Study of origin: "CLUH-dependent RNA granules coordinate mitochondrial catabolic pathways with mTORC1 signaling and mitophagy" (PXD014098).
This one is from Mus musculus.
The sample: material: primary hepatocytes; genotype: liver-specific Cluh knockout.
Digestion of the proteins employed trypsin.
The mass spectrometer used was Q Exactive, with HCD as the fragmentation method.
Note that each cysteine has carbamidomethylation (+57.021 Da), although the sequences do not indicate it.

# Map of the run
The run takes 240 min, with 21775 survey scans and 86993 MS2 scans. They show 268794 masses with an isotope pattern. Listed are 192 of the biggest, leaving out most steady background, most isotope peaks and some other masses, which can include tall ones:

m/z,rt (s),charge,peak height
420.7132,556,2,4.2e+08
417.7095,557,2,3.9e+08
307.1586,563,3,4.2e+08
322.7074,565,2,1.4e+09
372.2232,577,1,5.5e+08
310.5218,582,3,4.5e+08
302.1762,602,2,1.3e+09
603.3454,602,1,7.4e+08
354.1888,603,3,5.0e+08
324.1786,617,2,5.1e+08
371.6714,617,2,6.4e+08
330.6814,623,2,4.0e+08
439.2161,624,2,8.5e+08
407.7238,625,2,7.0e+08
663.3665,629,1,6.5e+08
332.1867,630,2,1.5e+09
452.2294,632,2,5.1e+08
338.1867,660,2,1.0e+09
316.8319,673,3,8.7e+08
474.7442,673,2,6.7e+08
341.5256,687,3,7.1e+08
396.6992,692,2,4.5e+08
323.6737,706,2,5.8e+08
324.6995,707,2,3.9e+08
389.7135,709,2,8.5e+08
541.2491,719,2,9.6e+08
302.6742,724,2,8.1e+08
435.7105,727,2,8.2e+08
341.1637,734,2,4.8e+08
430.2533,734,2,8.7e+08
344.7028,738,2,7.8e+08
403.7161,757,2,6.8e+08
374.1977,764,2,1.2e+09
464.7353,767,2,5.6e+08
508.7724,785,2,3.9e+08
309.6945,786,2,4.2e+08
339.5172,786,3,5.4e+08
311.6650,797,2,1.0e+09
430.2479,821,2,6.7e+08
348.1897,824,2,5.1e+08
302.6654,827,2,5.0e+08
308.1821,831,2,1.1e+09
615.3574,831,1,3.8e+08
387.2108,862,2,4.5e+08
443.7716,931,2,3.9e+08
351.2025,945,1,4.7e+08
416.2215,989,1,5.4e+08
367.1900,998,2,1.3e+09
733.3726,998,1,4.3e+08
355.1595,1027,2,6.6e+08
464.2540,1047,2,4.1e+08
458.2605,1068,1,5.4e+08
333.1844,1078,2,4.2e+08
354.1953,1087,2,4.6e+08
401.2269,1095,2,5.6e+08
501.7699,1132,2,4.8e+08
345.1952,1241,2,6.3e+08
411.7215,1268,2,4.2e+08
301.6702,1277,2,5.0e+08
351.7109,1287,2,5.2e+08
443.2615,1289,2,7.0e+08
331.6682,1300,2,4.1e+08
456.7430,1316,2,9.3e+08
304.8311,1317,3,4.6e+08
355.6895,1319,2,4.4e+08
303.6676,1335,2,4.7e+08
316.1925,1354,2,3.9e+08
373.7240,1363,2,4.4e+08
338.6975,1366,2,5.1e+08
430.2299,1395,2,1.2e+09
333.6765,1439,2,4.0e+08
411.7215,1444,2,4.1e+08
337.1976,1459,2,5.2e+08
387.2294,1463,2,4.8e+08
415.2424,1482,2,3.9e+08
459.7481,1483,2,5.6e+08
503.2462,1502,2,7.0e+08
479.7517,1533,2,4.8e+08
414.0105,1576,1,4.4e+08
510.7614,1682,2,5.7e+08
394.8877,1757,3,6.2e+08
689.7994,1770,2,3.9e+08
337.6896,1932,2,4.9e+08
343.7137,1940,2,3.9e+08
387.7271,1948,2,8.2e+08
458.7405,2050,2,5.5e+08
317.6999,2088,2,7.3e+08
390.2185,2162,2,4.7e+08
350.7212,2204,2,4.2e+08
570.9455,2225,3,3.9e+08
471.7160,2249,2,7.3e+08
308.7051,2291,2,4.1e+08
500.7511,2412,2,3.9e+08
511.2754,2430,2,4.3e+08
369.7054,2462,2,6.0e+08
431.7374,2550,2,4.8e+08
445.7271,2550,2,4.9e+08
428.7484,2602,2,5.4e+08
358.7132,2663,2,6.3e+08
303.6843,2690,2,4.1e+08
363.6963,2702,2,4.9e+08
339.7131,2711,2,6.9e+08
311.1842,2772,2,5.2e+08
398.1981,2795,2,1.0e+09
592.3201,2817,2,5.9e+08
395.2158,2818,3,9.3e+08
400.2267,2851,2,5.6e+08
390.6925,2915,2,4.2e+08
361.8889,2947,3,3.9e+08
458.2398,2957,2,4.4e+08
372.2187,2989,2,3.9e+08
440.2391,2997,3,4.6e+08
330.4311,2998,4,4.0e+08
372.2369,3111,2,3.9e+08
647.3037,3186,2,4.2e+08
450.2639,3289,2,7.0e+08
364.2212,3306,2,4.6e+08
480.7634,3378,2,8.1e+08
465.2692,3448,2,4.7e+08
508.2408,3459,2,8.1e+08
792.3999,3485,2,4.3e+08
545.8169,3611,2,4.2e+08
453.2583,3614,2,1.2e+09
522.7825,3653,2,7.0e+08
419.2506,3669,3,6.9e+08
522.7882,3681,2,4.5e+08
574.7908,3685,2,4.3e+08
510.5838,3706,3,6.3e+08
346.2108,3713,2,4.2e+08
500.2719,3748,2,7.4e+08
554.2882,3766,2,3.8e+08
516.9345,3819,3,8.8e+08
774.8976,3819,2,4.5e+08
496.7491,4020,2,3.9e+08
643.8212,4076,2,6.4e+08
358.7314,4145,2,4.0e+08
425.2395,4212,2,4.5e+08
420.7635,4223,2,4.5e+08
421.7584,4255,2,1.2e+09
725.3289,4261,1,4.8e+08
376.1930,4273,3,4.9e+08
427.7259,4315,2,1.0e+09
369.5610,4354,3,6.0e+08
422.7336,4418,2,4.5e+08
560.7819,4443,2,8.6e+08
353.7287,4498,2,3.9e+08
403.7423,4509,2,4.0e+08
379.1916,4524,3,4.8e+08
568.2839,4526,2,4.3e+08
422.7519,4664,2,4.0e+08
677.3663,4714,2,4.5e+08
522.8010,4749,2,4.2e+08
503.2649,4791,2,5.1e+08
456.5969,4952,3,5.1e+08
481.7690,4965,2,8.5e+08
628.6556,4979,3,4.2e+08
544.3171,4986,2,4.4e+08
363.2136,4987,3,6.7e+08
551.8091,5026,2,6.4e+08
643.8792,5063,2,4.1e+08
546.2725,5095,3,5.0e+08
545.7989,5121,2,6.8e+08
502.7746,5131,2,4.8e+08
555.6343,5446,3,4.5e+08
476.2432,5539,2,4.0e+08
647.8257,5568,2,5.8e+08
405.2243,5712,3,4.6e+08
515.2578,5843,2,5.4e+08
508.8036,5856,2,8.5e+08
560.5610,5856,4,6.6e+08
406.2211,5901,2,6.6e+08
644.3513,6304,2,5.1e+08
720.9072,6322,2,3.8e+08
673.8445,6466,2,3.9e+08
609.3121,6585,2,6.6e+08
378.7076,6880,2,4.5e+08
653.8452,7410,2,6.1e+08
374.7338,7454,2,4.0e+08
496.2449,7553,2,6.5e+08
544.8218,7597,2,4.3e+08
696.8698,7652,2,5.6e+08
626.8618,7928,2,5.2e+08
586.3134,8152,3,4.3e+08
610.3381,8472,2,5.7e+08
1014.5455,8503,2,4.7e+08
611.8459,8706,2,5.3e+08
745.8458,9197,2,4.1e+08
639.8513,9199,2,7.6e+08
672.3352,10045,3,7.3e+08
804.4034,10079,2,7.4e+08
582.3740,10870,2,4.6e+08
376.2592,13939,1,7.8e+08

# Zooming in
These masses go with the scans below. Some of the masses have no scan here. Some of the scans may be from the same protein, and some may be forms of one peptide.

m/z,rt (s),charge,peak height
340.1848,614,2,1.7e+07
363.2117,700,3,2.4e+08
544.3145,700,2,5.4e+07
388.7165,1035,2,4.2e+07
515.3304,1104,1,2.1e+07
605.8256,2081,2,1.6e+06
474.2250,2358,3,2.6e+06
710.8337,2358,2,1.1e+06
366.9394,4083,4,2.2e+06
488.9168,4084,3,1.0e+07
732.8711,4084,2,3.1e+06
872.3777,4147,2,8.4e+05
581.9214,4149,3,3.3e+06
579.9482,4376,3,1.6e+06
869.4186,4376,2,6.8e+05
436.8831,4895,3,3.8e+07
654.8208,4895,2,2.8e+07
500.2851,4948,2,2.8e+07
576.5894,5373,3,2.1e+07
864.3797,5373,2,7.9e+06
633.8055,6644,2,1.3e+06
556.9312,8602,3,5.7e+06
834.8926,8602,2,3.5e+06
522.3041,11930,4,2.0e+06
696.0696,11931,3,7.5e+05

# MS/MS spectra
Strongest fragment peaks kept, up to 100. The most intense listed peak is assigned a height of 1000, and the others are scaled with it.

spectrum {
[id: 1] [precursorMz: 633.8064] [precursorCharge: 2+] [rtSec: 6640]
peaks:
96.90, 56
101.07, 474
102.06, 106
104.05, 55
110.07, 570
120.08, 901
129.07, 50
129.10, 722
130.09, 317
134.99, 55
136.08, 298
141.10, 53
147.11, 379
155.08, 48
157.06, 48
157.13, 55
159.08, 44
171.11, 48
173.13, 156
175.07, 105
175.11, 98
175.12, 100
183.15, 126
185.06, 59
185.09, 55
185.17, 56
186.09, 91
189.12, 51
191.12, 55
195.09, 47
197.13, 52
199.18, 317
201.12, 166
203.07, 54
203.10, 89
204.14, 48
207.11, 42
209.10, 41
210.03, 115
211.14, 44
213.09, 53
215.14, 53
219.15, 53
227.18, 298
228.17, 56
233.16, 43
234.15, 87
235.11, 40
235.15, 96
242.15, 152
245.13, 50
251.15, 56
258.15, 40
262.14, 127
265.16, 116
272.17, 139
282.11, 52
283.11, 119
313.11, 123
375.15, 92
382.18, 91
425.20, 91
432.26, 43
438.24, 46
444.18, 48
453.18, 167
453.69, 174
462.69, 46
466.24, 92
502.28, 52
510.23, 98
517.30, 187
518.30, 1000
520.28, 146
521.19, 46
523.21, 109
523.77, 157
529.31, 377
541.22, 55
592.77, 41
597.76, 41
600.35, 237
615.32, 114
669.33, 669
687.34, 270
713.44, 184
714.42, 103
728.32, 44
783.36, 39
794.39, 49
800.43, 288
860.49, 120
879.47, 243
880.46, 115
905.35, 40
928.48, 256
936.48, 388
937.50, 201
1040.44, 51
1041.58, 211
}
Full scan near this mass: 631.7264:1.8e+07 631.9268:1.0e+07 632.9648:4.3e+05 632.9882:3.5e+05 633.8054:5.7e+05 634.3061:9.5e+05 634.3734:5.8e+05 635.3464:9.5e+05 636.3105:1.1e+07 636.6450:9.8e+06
Peaks accounted for:
147.11,y1 +K
262.14,y2 +N[+0.9840]
425.20,y3 +Y
669.33,y5 +PF
879.47,y7 +PL
936.48,y8 +G
203.07,b2 +DS
129.10,y1-18
130.09,y1-17
185.06,b2-18
313.11,b3-18
175.07,a2
101.07,Q immonium
120.08,F immonium
136.08,Y immonium
Possible identities:
1. DSQGPLPFYN[+0.9840]K (99%)
Source protein: Mitochondrial dicarboxylate carrier (Slc25a10, Q9QZD8)

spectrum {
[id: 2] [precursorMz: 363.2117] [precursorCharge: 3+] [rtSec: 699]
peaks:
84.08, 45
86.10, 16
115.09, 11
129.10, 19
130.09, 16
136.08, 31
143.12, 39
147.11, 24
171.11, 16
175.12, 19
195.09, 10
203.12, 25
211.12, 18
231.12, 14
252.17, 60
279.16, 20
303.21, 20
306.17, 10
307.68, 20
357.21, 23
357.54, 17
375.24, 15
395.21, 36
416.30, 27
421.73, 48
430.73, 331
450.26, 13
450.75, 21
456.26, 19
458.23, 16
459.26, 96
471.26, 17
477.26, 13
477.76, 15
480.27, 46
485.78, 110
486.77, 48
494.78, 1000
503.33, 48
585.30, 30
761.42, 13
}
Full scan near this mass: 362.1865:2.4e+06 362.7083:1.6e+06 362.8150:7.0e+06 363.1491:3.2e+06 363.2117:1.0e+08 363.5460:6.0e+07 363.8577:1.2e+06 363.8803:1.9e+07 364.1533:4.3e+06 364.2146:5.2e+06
Peaks accounted for:
147.11,y1 +K
303.21,y2 +R
416.30,y3 +L
503.33,y4 +S
252.17,y4^2
761.42,y6 +EE
459.26,y7^2 +R
494.78,y8^2 +A
171.11,b2 +VA
456.26,b4 +RE
585.30,b5 +E
471.26,b8^2 +SLR
129.10,y1-18
130.09,y1-17
307.68,y5-18^2
450.26,y7-18^2
450.75,y7-17^2
485.78,y8-18^2
143.12,a2
357.21,p-18^3
357.54,p-17^3
84.08,K-17 immonium
86.10,L/I immonium
Possible identities:
1. VAREESLRK (99%)
Source protein: Mitochondrial dicarboxylate carrier (Slc25a10, Q9QZD8)

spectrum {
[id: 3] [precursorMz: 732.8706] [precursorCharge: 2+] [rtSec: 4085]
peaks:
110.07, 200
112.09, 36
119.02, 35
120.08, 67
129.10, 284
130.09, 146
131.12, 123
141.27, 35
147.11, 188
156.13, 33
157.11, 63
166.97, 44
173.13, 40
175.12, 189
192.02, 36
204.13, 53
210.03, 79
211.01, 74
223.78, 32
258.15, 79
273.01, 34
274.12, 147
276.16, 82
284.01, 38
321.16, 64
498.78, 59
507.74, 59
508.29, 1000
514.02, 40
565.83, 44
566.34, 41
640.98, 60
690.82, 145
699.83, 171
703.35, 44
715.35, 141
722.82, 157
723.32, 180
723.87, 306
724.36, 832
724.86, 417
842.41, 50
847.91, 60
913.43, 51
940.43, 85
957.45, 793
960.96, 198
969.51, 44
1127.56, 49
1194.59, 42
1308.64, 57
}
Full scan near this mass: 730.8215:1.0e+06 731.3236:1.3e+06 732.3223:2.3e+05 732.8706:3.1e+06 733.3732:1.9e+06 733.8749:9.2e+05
Peaks accounted for:
175.12,y1 +R
508.29,y4 +GLY
1194.59,y10
1308.64,y11 +N
957.45,b8
507.74,b9^2 +G
1127.56,b10 +L
157.11,y1-18
321.16,y2-17
940.43,b8-17
723.87,p-18^2
724.36,p-17^2
110.07,H immonium
112.09,R-17 immonium
Possible identities:
1. RNYSHALDGLYR (95%)
Source protein: Mitochondrial dicarboxylate carrier (Slc25a10, Q9QZD8)

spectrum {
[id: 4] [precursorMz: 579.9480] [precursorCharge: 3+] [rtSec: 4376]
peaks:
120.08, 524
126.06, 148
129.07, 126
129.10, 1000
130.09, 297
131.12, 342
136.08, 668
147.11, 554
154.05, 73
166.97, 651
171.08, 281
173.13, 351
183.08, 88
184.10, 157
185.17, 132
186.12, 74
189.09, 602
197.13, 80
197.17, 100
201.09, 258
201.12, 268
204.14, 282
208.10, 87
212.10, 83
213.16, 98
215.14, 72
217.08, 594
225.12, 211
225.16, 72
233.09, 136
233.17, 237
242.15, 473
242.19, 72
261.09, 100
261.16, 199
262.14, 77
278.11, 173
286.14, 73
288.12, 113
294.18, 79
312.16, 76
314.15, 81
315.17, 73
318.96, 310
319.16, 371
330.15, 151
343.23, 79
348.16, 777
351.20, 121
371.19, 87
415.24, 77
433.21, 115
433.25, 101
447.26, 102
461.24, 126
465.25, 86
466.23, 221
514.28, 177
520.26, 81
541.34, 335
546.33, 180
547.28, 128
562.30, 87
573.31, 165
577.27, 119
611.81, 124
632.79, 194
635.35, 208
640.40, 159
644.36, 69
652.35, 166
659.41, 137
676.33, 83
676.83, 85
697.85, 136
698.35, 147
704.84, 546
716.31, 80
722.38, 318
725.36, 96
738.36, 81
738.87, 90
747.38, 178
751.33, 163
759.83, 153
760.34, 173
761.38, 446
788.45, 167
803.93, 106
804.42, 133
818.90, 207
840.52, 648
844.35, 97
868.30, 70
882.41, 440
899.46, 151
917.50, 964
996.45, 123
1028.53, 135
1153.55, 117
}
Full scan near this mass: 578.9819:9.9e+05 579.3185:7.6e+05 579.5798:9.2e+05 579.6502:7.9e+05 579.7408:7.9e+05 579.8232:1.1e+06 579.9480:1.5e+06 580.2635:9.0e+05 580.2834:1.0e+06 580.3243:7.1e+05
Peaks accounted for:
147.11,y1 +K
204.14,y2 +G
461.24,y4 +QE
547.28,y9^2
611.81,y10^2 +E
676.33,y11^2 +E
704.84,y12^2 +G
761.38,y13^2 +L
818.90,y14^2 +D
217.08,b2 +TD
129.10,y1-18
130.09,y1-17
186.12,y2-18
315.17,y3-18
312.16,b3-18
189.09,a2
286.14,int. DLG
120.08,F immonium
676.83,y11^2+i
Possible identities:
1. TDLGEEREVTFQEGK (99%)
Source protein: Ras-related protein Rab-17 (Rab17, P35292)
Further peaks fit a co-eluting peptide: LQEEIVNSVK, charge 2, m/z 579.82; its peaks: b2 242.15, b3 371.19, y4 447.26, y5 546.33, y6 659.41, y7 788.45, y8 917.50

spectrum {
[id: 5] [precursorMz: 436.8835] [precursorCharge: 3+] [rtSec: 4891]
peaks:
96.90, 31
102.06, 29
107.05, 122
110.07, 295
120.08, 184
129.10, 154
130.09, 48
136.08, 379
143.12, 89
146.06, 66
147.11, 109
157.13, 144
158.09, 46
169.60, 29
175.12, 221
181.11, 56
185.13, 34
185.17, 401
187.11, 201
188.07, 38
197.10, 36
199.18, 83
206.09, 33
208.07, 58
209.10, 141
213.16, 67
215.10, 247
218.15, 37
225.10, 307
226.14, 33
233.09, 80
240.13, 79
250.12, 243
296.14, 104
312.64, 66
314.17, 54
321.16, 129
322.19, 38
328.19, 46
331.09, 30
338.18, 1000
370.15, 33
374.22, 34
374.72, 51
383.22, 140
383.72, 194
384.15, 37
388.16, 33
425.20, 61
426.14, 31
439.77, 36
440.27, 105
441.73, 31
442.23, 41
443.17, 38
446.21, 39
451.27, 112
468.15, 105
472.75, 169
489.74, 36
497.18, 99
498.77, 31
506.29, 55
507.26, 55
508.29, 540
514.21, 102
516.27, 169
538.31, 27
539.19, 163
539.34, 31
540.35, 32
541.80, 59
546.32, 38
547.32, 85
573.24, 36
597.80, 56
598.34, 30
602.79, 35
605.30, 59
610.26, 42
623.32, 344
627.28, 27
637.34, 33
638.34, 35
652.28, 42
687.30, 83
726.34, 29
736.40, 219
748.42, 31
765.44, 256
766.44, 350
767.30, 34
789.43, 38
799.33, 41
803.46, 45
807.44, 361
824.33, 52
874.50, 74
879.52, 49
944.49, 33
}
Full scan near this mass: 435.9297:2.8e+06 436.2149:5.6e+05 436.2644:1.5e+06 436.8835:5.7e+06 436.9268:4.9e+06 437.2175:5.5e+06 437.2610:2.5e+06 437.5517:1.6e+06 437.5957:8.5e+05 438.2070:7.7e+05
Peaks accounted for:
175.12,y1 +R
338.18,y2 +Y
169.60,y2^2
451.27,y3 +L
226.14,y3^2
508.29,y4 +G
623.32,y5 +D
736.40,y6 +L
807.44,y7 +A
472.75,y8^2 +H
516.27,y9^2 +S
597.80,y10^2 +Y
573.24,b5
158.09,y1-17
321.16,y2-17
605.30,y5-18
789.43,y7-18
507.26,y9-18^2
250.12,a2
157.13,int. AL-28
181.11,int. HA-28
185.13,int. AL
197.10,int. SH-28
209.10,int. HA
225.10,int. SH
296.14,int. SHA
322.19,int. HAL
370.15,int. YSH-18
388.16,int. YSH
110.07,H immonium
136.08,Y immonium
Possible identities:
1. NYSHALDGLYR (99%)
Source protein: Mitochondrial dicarboxylate carrier (Slc25a10, Q9QZD8)

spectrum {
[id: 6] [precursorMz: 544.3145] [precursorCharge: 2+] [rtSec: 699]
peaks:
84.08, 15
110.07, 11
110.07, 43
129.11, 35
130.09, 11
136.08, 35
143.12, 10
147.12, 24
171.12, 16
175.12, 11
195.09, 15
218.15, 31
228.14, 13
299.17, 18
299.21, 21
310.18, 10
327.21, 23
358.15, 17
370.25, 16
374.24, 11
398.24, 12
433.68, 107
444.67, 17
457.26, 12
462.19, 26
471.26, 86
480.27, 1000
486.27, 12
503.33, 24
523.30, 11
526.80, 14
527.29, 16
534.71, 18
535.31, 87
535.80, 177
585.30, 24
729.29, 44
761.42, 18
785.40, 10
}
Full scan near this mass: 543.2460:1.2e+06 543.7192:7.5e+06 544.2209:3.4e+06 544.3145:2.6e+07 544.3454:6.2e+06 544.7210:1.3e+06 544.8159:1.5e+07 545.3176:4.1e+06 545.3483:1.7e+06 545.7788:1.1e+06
The same neutral mass as scan 2, in a different charge state and at about the same time. The peaks in common include scan 2's b5, b8^2, y4 and y6.
Peaks accounted for:
503.33,y4
761.42,y6 +EE
585.30,b5
471.26,b8^2 +SLR
486.27,y8-17^2
535.31,p-18^2
535.80,p-17^2
Possible identities:
1. VAREESLRK (99%)
Source protein: Mitochondrial dicarboxylate carrier (Slc25a10, Q9QZD8)

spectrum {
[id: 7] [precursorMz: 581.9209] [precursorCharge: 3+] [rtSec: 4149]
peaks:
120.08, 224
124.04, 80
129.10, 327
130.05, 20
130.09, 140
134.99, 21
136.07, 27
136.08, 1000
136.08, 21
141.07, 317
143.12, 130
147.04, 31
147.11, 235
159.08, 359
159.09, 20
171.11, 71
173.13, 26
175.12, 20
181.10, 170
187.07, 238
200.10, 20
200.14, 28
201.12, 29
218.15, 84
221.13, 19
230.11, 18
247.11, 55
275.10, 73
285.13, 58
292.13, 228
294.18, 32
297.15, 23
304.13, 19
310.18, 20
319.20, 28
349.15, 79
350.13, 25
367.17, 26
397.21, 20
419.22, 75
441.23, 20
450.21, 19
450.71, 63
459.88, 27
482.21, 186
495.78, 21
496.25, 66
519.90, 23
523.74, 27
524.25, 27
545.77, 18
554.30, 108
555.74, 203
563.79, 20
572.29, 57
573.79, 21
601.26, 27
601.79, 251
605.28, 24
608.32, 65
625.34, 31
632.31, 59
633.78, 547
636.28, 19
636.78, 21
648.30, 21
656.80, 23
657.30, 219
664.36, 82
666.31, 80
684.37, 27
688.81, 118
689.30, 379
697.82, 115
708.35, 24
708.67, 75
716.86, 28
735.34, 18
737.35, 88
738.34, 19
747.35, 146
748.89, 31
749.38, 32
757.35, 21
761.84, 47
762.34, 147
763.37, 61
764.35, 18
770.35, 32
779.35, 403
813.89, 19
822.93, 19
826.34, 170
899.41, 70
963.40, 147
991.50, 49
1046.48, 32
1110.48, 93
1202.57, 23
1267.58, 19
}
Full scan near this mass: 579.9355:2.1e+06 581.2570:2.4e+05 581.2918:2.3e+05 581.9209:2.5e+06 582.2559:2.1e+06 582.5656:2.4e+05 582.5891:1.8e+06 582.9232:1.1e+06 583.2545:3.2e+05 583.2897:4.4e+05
Peaks accounted for:
147.11,y1 +K
218.15,y2 +A
319.20,y3 +T
666.31,y6 +AM[+15.9949]E
826.34,y7 +C
963.40,y8 +H
482.21,y8^2
555.74,y9^2 +F
605.28,y10^2 +V
633.78,y11^2 +G
697.82,y12^2 +Q
779.35,y13^2 +Y
519.90,y13^3
187.07,b2 +GE
350.13,b3 +Y
129.10,y1-18
130.09,y1-17
200.14,y2-18
201.12,y2-17
762.34,y7-64
899.41,y8-64
450.21,y8-64^2
1046.48,y9-64
523.74,y9-64^2
1202.57,y11-64
601.79,y11-64^2
688.81,y12-18^2
689.30,y12-17^2
747.35,y13-64^2
450.71,b8-18^2
159.08,a2
285.13,int. FH
292.13,int. YQ
349.15,int. YQG
120.08,F immonium
136.08,Y immonium
Possible identities:
1. GEYQGVFHCAM[+15.9949]ETAK (99%)
Source protein: Mitochondrial dicarboxylate carrier (Slc25a10, Q9QZD8)

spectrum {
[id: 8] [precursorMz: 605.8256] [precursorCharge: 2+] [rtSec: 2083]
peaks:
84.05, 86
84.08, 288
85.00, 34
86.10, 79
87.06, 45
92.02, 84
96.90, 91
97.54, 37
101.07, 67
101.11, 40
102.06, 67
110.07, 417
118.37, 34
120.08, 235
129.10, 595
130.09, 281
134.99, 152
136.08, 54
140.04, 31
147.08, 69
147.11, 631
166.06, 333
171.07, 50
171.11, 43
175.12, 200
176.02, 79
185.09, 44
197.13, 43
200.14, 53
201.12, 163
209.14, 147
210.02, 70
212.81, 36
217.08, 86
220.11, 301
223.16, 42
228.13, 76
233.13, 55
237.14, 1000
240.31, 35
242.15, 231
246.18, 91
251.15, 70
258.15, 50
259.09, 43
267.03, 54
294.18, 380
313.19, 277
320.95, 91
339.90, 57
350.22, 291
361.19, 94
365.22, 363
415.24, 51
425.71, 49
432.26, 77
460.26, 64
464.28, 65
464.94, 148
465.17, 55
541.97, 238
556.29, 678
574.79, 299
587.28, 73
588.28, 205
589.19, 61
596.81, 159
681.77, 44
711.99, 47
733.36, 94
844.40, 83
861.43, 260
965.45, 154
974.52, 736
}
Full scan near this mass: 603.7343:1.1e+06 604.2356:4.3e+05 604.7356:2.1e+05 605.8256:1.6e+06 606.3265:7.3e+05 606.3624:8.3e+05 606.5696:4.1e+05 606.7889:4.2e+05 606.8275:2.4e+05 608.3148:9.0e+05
Peaks accounted for:
147.11,y1 +K
246.18,y2 +V
861.43,y7
974.52,y8 +L
556.29,y9^2 +H
237.14,b2 +VH
350.22,b3 +L
129.10,y1-18
130.09,y1-17
209.14,a2
223.16,int. HL-28
242.15,int. LQ
251.15,int. HL
259.09,int. Q[+0.9840]E
84.05,E-18 immonium
84.08,K-17 immonium
86.10,L/I immonium
101.07,Q immonium
101.11,K immonium
102.06,E immonium
110.07,H immonium
Possible identities:
1. VHLQTQQ[+0.9840]EVK (50%)
2. VHLQTQ[+0.9840]QEVK (45%)
These differ only in where the modification sits.
Source protein: Mitochondrial dicarboxylate carrier (Slc25a10, Q9QZD8)

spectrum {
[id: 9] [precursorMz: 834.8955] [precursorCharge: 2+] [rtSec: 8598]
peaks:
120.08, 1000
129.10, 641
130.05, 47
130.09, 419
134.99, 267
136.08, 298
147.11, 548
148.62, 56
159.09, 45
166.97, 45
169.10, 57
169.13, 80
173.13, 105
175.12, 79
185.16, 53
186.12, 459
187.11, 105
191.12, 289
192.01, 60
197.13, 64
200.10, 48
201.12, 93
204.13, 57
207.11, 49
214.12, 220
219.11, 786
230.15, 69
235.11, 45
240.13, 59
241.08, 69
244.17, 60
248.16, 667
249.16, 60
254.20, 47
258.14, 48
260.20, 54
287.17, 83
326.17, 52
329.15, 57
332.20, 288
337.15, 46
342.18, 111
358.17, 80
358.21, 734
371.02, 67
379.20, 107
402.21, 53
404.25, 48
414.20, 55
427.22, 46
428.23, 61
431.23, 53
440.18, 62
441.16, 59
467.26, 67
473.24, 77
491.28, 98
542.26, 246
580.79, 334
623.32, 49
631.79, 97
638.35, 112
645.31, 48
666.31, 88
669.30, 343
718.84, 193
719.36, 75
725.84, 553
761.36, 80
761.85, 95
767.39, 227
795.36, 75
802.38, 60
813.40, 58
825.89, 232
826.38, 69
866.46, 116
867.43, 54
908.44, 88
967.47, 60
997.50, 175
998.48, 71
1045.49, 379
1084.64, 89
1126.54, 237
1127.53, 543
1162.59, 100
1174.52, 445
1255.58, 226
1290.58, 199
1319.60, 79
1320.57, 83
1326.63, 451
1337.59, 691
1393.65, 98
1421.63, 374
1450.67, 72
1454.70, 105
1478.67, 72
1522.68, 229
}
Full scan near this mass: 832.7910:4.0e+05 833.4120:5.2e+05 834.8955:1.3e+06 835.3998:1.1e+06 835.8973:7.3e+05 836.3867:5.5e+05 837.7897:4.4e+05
Peaks accounted for:
147.11,y1 +K
248.16,y2 +T
379.20,y3 +M
542.26,y4 +Y
813.40,y6 +RD
1045.49,y8 +TM
1174.52,y9 +E
1337.59,y10 +Y
669.30,y10^2
1450.67,y11 +I
725.84,y11^2
761.36,y12^2 +A
219.11,b2 +FA
332.20,b3 +I
1127.53,b9
1290.58,b10 +Y
1421.63,b11 +M
1522.68,b12 +T
761.85,b12^2
129.10,y1-18
130.09,y1-17
230.15,y2-18
1319.60,y10-18
1320.57,y10-17
191.12,a2
825.89,p-18^2
826.38,p-17^2
120.08,F immonium
136.08,Y immonium
Possible identities:
1. FAIYETMRDYMTK (99%)
Source protein: Mitochondrial dicarboxylate carrier (Slc25a10, Q9QZD8)

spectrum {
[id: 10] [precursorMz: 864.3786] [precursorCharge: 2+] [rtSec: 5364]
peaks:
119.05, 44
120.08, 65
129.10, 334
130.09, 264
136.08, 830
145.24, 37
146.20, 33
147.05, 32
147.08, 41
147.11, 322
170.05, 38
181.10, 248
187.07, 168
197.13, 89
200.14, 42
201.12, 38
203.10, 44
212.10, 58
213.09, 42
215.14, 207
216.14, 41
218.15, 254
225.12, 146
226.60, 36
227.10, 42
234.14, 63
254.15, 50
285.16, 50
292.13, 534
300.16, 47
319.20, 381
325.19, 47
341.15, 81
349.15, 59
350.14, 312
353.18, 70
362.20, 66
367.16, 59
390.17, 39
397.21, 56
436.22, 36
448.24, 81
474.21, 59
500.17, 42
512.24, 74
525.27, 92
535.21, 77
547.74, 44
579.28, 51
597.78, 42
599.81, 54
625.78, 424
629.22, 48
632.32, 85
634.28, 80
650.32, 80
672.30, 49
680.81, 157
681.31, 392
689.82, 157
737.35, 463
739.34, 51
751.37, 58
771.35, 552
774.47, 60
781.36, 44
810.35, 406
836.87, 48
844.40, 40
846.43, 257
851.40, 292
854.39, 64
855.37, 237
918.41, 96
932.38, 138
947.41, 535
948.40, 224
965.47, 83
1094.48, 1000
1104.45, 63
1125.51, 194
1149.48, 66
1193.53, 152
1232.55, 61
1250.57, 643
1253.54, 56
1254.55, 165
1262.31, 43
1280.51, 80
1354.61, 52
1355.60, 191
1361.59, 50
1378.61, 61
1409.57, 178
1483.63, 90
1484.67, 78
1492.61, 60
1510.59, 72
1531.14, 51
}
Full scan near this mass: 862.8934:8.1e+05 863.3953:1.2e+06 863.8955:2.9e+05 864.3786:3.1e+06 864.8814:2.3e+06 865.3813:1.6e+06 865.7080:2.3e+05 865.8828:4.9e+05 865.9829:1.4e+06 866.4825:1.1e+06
Against scan 7, this peptide measures about 16.00 Da lighter. Recurring here: scan 7's b2, b3, y1, y2 and y3. Moved by the same mass, divided by the ion's charge: that scan's y6 to 650.32, y7 to 810.35, y8 to 947.41, y8^2 to 474.21, y9^2 to 547.74.
Peaks accounted for:
147.11,y1 +K
218.15,y2 +A
319.20,y3 +T
448.24,y4 +E
579.28,y5 +M
650.32,y6 +A
810.35,y7 +C
947.41,y8 +H
474.21,y8^2
1094.48,y9 +F
547.74,y9^2
1193.53,y10 +V
1250.57,y11 +G
625.78,y11^2
1378.61,y12 +Q
689.82,y12^2
771.35,y13^2 +Y
187.07,b2 +GE
350.14,b3 +Y
535.21,b5 +QG
634.28,b6 +V
781.36,b7 +F
918.41,b8 +H
1149.48,b10 +CA
1280.51,b11 +M
1409.57,b12 +E
129.10,y1-18
130.09,y1-17
200.14,y2-18
201.12,y2-17
1232.55,y11-18
1361.59,y12-17
680.81,y12-18^2
681.31,y12-17^2
1492.61,b13-18
855.37,p-18^2
285.16,int. QGV
292.13,int. YQ
349.15,int. YQG
500.17,int. HCAM
120.08,F immonium
136.08,Y immonium
Possible identities:
1. GEYQGVFHCAMETAK (99%)
Source protein: Mitochondrial dicarboxylate carrier (Slc25a10, Q9QZD8)

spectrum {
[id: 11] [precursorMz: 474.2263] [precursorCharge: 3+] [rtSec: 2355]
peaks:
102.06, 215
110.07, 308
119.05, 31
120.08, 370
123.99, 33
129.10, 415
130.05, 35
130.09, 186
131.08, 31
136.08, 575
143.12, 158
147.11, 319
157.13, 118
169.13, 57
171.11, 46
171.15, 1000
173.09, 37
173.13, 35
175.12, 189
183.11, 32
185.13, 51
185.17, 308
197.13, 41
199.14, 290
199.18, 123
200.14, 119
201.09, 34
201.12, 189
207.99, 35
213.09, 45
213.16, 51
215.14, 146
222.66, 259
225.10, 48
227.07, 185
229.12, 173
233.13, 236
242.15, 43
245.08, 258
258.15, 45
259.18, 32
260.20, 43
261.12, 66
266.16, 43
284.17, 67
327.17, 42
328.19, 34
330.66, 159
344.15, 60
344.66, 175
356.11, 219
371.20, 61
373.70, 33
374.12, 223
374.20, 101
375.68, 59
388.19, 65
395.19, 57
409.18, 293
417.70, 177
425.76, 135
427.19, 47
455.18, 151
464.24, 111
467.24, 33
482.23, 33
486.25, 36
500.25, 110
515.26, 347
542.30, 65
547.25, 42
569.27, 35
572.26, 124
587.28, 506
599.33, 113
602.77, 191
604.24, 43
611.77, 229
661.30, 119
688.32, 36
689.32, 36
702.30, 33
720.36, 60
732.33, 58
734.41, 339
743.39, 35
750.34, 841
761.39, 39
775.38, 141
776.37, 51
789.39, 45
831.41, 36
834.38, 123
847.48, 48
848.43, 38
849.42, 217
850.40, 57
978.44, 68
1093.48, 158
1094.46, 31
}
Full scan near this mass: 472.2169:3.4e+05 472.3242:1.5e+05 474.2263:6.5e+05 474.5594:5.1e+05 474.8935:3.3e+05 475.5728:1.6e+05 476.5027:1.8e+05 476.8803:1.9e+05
Peaks accounted for:
147.11,y1 +K
284.17,y2 +H
371.20,y3 +S
500.25,y4 +E
587.28,y5 +S
750.34,y6 +Y
375.68,y6^2
849.42,y7 +V
978.44,y8 +E
1093.48,y9 +D
547.25,y9^2
611.77,y10^2 +E
661.30,y11^2 +V
199.14,b2 +VV
328.19,b3 +E
572.26,b5 +DE
834.38,b7 +VY
129.10,y1-18
130.09,y1-17
266.16,y2-18
482.23,y4-18
569.27,y5-18
732.33,y6-18
831.41,y7-18
602.77,y10-18^2
171.15,a2
201.12,int. VE-28
225.10,int. SH
227.07,int. ED-18
229.12,int. VE
245.08,int. ED
344.15,int. VED
356.11,int. EDE-18
374.12,int. EDE
102.06,E immonium
110.07,H immonium
136.08,Y immonium
Possible identities:
1. VVEDEVYSESHK (99%)
Source protein: RCC1-like G exchanging factor-like protein (Rcc1l, Q9CYF5)

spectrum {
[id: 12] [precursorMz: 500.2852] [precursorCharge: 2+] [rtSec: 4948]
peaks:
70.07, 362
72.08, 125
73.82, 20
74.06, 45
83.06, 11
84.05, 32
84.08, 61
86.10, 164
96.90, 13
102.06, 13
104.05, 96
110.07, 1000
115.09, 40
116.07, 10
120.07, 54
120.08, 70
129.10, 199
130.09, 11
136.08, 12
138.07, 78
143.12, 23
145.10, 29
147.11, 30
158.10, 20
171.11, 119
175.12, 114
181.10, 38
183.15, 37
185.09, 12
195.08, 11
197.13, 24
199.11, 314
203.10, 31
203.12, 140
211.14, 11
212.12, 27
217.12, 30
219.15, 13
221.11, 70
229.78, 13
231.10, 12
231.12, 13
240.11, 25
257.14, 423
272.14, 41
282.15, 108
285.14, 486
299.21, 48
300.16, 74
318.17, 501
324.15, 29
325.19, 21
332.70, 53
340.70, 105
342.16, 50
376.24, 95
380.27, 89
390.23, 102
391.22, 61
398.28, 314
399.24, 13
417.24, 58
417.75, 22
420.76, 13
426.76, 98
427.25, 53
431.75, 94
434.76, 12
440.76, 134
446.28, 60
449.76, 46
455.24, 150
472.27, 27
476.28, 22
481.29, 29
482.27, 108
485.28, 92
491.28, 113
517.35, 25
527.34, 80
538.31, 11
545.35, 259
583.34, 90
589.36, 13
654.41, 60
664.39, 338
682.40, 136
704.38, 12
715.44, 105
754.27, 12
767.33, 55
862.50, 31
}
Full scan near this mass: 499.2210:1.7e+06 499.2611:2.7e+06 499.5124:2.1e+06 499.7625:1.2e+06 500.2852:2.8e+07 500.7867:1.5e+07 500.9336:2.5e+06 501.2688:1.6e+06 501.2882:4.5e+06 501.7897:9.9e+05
Peaks accounted for:
120.07,y1 +T
221.11,y2 +T
318.17,y3 +P
417.24,y4 +V
715.44,y7 +GIK
862.50,y8 +F
431.75,y8^2
285.14,b2 +HF
342.16,b3 +G
455.24,b4 +I
583.34,b5 +K
682.40,b6 +V
390.23,b7^2 +P
440.76,b8^2 +T
102.06,y1-18
203.10,y2-18
300.16,y3-18
324.15,b3-18
664.39,b6-18
332.70,b6-18^2
257.14,a2
427.25,a4
654.41,a6
491.28,p-18^2
143.12,int. GI-28
171.11,int. GI
181.10,int. PT-18
197.13,int. VP
199.11,int. PT
299.21,int. GIK
398.28,int. GIKV
446.28,int. FGIK
70.07,P immonium
72.08,V immonium
74.06,T immonium
84.08,K-17 immonium
86.10,L/I immonium
110.07,H immonium
120.08,F immonium
Possible identities:
1. HFGIKVPTT (99%)
Source protein: Mitochondrial dicarboxylate carrier (Slc25a10, Q9QZD8)

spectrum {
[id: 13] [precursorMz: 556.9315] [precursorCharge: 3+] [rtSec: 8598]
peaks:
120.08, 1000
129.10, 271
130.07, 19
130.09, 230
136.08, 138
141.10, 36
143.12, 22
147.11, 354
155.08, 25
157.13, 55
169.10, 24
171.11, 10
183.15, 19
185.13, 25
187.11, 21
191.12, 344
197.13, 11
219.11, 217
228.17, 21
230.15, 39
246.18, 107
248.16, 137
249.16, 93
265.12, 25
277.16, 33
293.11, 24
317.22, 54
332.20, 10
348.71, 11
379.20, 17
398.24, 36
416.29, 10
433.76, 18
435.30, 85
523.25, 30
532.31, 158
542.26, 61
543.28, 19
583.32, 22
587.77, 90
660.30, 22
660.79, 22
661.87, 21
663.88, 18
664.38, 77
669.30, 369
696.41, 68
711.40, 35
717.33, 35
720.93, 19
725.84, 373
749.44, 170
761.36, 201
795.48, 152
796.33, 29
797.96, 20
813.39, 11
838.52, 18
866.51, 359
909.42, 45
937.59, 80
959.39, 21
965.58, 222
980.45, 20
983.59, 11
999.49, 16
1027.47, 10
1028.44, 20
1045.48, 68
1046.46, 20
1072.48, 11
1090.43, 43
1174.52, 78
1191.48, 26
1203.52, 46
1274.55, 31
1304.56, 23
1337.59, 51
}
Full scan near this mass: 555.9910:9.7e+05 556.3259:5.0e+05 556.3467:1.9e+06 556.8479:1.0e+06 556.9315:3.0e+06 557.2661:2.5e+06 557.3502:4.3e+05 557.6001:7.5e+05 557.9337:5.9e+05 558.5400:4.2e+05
The same neutral mass as scan 9, in a different charge state and at about the same time. The peaks in common include that scan's y4, y6, y8, y9, y10, y10^2, y11^2 and y12^2.
Peaks accounted for:
147.11,y1 +K
248.16,y2 +T
379.20,y3 +M
542.26,y4 +Y
813.39,y6 +RD
1045.48,y8 +TM
523.25,y8^2
1174.52,y9 +E
587.77,y9^2
1337.59,y10 +Y
669.30,y10^2
725.84,y11^2 +I
761.36,y12^2 +A
219.11,b2 +FA
332.20,b3 +I
129.10,y1-18
130.09,y1-17
230.15,y2-18
1027.47,y8-18
660.30,y10-18^2
717.33,y11-17^2
191.12,a2
157.13,int. AI-28
185.13,int. AI
249.16,int. IY-28
265.12,int. YE-28
277.16,int. IY
293.11,int. YE
120.08,F immonium
136.08,Y immonium
660.79,y10-18^2+i
Possible identities:
1. FAIYETMRDYMTK (99%)
Source protein: Mitochondrial dicarboxylate carrier (Slc25a10, Q9QZD8)

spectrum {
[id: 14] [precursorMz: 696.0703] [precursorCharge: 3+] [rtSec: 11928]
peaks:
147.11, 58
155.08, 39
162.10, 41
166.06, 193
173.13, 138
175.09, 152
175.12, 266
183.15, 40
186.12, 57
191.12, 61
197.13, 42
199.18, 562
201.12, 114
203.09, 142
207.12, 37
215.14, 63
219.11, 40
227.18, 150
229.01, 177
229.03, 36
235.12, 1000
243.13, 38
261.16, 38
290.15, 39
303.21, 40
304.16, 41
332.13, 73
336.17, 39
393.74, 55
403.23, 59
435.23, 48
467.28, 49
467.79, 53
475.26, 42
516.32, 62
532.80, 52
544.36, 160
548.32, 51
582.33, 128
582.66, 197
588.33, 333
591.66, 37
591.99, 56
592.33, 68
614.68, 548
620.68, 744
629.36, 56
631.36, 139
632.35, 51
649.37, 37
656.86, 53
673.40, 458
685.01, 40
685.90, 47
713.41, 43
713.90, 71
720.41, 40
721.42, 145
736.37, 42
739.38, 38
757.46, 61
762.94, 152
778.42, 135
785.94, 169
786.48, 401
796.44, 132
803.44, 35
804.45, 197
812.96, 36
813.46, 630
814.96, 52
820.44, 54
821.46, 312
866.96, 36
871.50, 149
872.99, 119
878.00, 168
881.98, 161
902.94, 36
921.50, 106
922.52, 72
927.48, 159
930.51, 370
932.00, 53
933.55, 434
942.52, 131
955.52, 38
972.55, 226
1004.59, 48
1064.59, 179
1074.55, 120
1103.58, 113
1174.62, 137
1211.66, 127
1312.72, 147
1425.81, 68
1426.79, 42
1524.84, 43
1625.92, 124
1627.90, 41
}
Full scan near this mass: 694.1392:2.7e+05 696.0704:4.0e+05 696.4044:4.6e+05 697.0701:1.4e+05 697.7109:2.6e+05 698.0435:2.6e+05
Peaks accounted for:
147.11,y1 +K
303.21,y2 +R
544.36,y4 +QL
673.40,y5 +E
786.48,y6 +L
393.74,y6^2
933.55,y7 +F
467.28,y7^2
1064.59,y8 +M
532.80,y8^2
1211.66,y9 +F
1312.72,y10 +T
656.86,y10^2
1425.81,y11 +L
713.41,y11^2
1524.84,y12 +V
762.94,y12^2
1625.92,y13 +T
813.46,y13^2
881.98,y14^2 +H
588.33,y14^3
930.51,y15^2 +P
620.68,y15^3
227.18,b2 +LI
804.45,y13-18^2
872.99,y14-18^2
921.50,y15-18^2
1004.59,b9-18
199.18,a2
336.17,int. PHT
435.23,int. PHTV
548.32,int. PHTVL
649.37,int. PHTVLT
467.79,y7^2+i
713.90,y11^2+i
Possible identities:
1. LIPHTVLTFMFLEQLRK (99%)
Source protein: Mitochondrial dicarboxylate carrier (Slc25a10, Q9QZD8)

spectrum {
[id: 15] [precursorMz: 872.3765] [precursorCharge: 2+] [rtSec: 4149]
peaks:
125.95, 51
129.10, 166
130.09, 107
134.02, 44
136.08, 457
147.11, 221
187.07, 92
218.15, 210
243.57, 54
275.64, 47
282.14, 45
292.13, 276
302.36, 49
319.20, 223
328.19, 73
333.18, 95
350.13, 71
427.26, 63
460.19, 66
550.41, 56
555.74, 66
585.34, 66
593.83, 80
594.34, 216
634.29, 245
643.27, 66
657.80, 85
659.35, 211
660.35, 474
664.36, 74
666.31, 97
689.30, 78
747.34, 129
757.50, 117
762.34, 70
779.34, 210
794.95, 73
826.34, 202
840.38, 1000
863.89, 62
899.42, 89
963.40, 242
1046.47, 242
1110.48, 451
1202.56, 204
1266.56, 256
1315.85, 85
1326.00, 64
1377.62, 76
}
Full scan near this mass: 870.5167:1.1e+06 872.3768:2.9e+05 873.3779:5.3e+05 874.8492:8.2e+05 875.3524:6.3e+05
The same neutral mass as scan 7, at another charge and at about the same time. Recurring here: scan 7's y1, y2, y3, y6, y7, y8, y9^2 and y13^2.
Peaks accounted for:
147.11,y1 +K
218.15,y2 +A
319.20,y3 +T
666.31,y6 +AM[+15.9949]E
826.34,y7 +C
963.40,y8 +H
1110.48,y9 +F
555.74,y9^2
1266.56,y11 +GV
779.34,y13^2 +YQ
187.07,b2 +GE
350.13,b3 +Y
634.29,b6 +QGV
129.10,y1-18
130.09,y1-17
762.34,y7-64
1046.47,y9-64
1202.56,y11-64
689.30,y12-17^2
747.34,y13-64^2
460.19,b4-18
840.38,p-64^2
292.13,int. YQ
136.08,Y immonium
Possible identities:
1. GEYQGVFHCAM[+15.9949]ETAK (99%)
Source protein: Mitochondrial dicarboxylate carrier (Slc25a10, Q9QZD8)

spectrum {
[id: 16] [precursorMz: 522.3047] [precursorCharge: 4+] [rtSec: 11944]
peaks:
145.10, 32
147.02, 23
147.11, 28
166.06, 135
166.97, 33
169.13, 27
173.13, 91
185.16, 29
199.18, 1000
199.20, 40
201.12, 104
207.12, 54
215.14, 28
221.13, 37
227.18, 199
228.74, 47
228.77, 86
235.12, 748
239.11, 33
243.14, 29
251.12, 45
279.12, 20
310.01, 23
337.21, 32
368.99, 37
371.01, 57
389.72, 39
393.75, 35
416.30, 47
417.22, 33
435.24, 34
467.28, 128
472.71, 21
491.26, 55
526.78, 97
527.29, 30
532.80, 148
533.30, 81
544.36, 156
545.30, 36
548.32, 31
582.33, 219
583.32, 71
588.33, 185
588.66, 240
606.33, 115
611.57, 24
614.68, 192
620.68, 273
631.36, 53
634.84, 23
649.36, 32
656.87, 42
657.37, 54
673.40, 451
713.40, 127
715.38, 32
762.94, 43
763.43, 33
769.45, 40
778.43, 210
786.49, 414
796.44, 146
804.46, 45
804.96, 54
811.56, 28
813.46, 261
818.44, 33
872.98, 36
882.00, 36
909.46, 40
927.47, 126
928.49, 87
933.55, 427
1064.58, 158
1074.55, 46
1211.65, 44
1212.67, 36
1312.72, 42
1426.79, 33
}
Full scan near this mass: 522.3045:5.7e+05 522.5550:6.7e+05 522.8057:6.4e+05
The same neutral mass as scan 14, in a different charge state and at about the same time. Shared peaks include scan 14's y10, y10^2, y11^2, y12^2, y13^2, y14^2, y14^3 and y15^3.
Peaks accounted for:
147.11,y1 +K
416.30,y3 +LR
544.36,y4 +Q
673.40,y5 +E
337.21,y5^2
786.49,y6 +L
393.75,y6^2
933.55,y7 +F
467.28,y7^2
1064.58,y8 +M
532.80,y8^2
1211.65,y9 +F
606.33,y9^2
1312.72,y10 +T
656.87,y10^2
713.40,y11^2 +L
762.94,y12^2 +V
813.46,y13^2 +T
882.00,y14^2 +H
588.33,y14^3
620.68,y15^3 +P
227.18,b2 +LI
769.45,y6-17
804.46,y13-18^2
804.96,y13-17^2
872.98,y14-18^2
199.18,a2
173.13,int. TV-28
201.12,int. TV
207.12,int. PH-28
215.14,int. LT
235.12,int. PH
239.11,int. HT
243.14,int. LE
251.12,int. FM-28
279.12,int. FM
435.24,int. PHTV
527.29,int. EQLR
548.32,int. PHTVL
649.36,int. PHTVLT
588.66,y14^3+i
657.37,y10^2+i
Possible identities:
1. LIPHTVLTFMFLEQLRK (99%)
Source protein: Mitochondrial dicarboxylate carrier (Slc25a10, Q9QZD8)

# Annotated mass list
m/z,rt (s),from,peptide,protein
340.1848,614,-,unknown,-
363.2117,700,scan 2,VAREESLRK,Slc25a10
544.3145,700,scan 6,VAREESLRK,Slc25a10
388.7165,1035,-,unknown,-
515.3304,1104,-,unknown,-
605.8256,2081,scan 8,VHLQTQQ[+0.9840]EVK (site uncertain),Slc25a10
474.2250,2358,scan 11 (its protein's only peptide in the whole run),VVEDEVYSESHK,Rcc1l (rests on one peptide)
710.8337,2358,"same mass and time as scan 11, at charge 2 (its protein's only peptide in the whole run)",VVEDEVYSESHK,Rcc1l (rests on one peptide)
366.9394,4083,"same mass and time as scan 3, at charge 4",RNYSHALDGLYR,Slc25a10
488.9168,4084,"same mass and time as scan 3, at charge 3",RNYSHALDGLYR,Slc25a10
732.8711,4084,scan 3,RNYSHALDGLYR,Slc25a10
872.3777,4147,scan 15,GEYQGVFHCAM[+15.9949]ETAK,Slc25a10
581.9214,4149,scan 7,GEYQGVFHCAM[+15.9949]ETAK,Slc25a10
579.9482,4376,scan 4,TDLGEEREVTFQEGK,Rab17
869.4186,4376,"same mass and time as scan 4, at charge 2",TDLGEEREVTFQEGK,Rab17
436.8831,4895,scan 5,NYSHALDGLYR,Slc25a10
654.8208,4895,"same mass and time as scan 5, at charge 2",NYSHALDGLYR,Slc25a10
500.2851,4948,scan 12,HFGIKVPTT,Slc25a10
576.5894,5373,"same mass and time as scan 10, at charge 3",GEYQGVFHCAMETAK,Slc25a10
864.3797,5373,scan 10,GEYQGVFHCAMETAK,Slc25a10
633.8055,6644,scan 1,DSQGPLPFYN[+0.9840]K,Slc25a10
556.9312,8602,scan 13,FAIYETMRDYMTK,Slc25a10
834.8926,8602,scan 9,FAIYETMRDYMTK,Slc25a10
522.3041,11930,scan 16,LIPHTVLTFMFLEQLRK,Slc25a10
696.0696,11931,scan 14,LIPHTVLTFMFLEQLRK,Slc25a10

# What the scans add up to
- Scans 1, 2, 3, 5, 6, 7, 8, 9, 10, 12, 13, 14, 15 and 16: 9 peptides of Mitochondrial dicarboxylate carrier (Slc25a10, Q9QZD8). These scans cover residues 31-40, 78-101, 138-158, 231-245 and 262-287 of its 287 residues.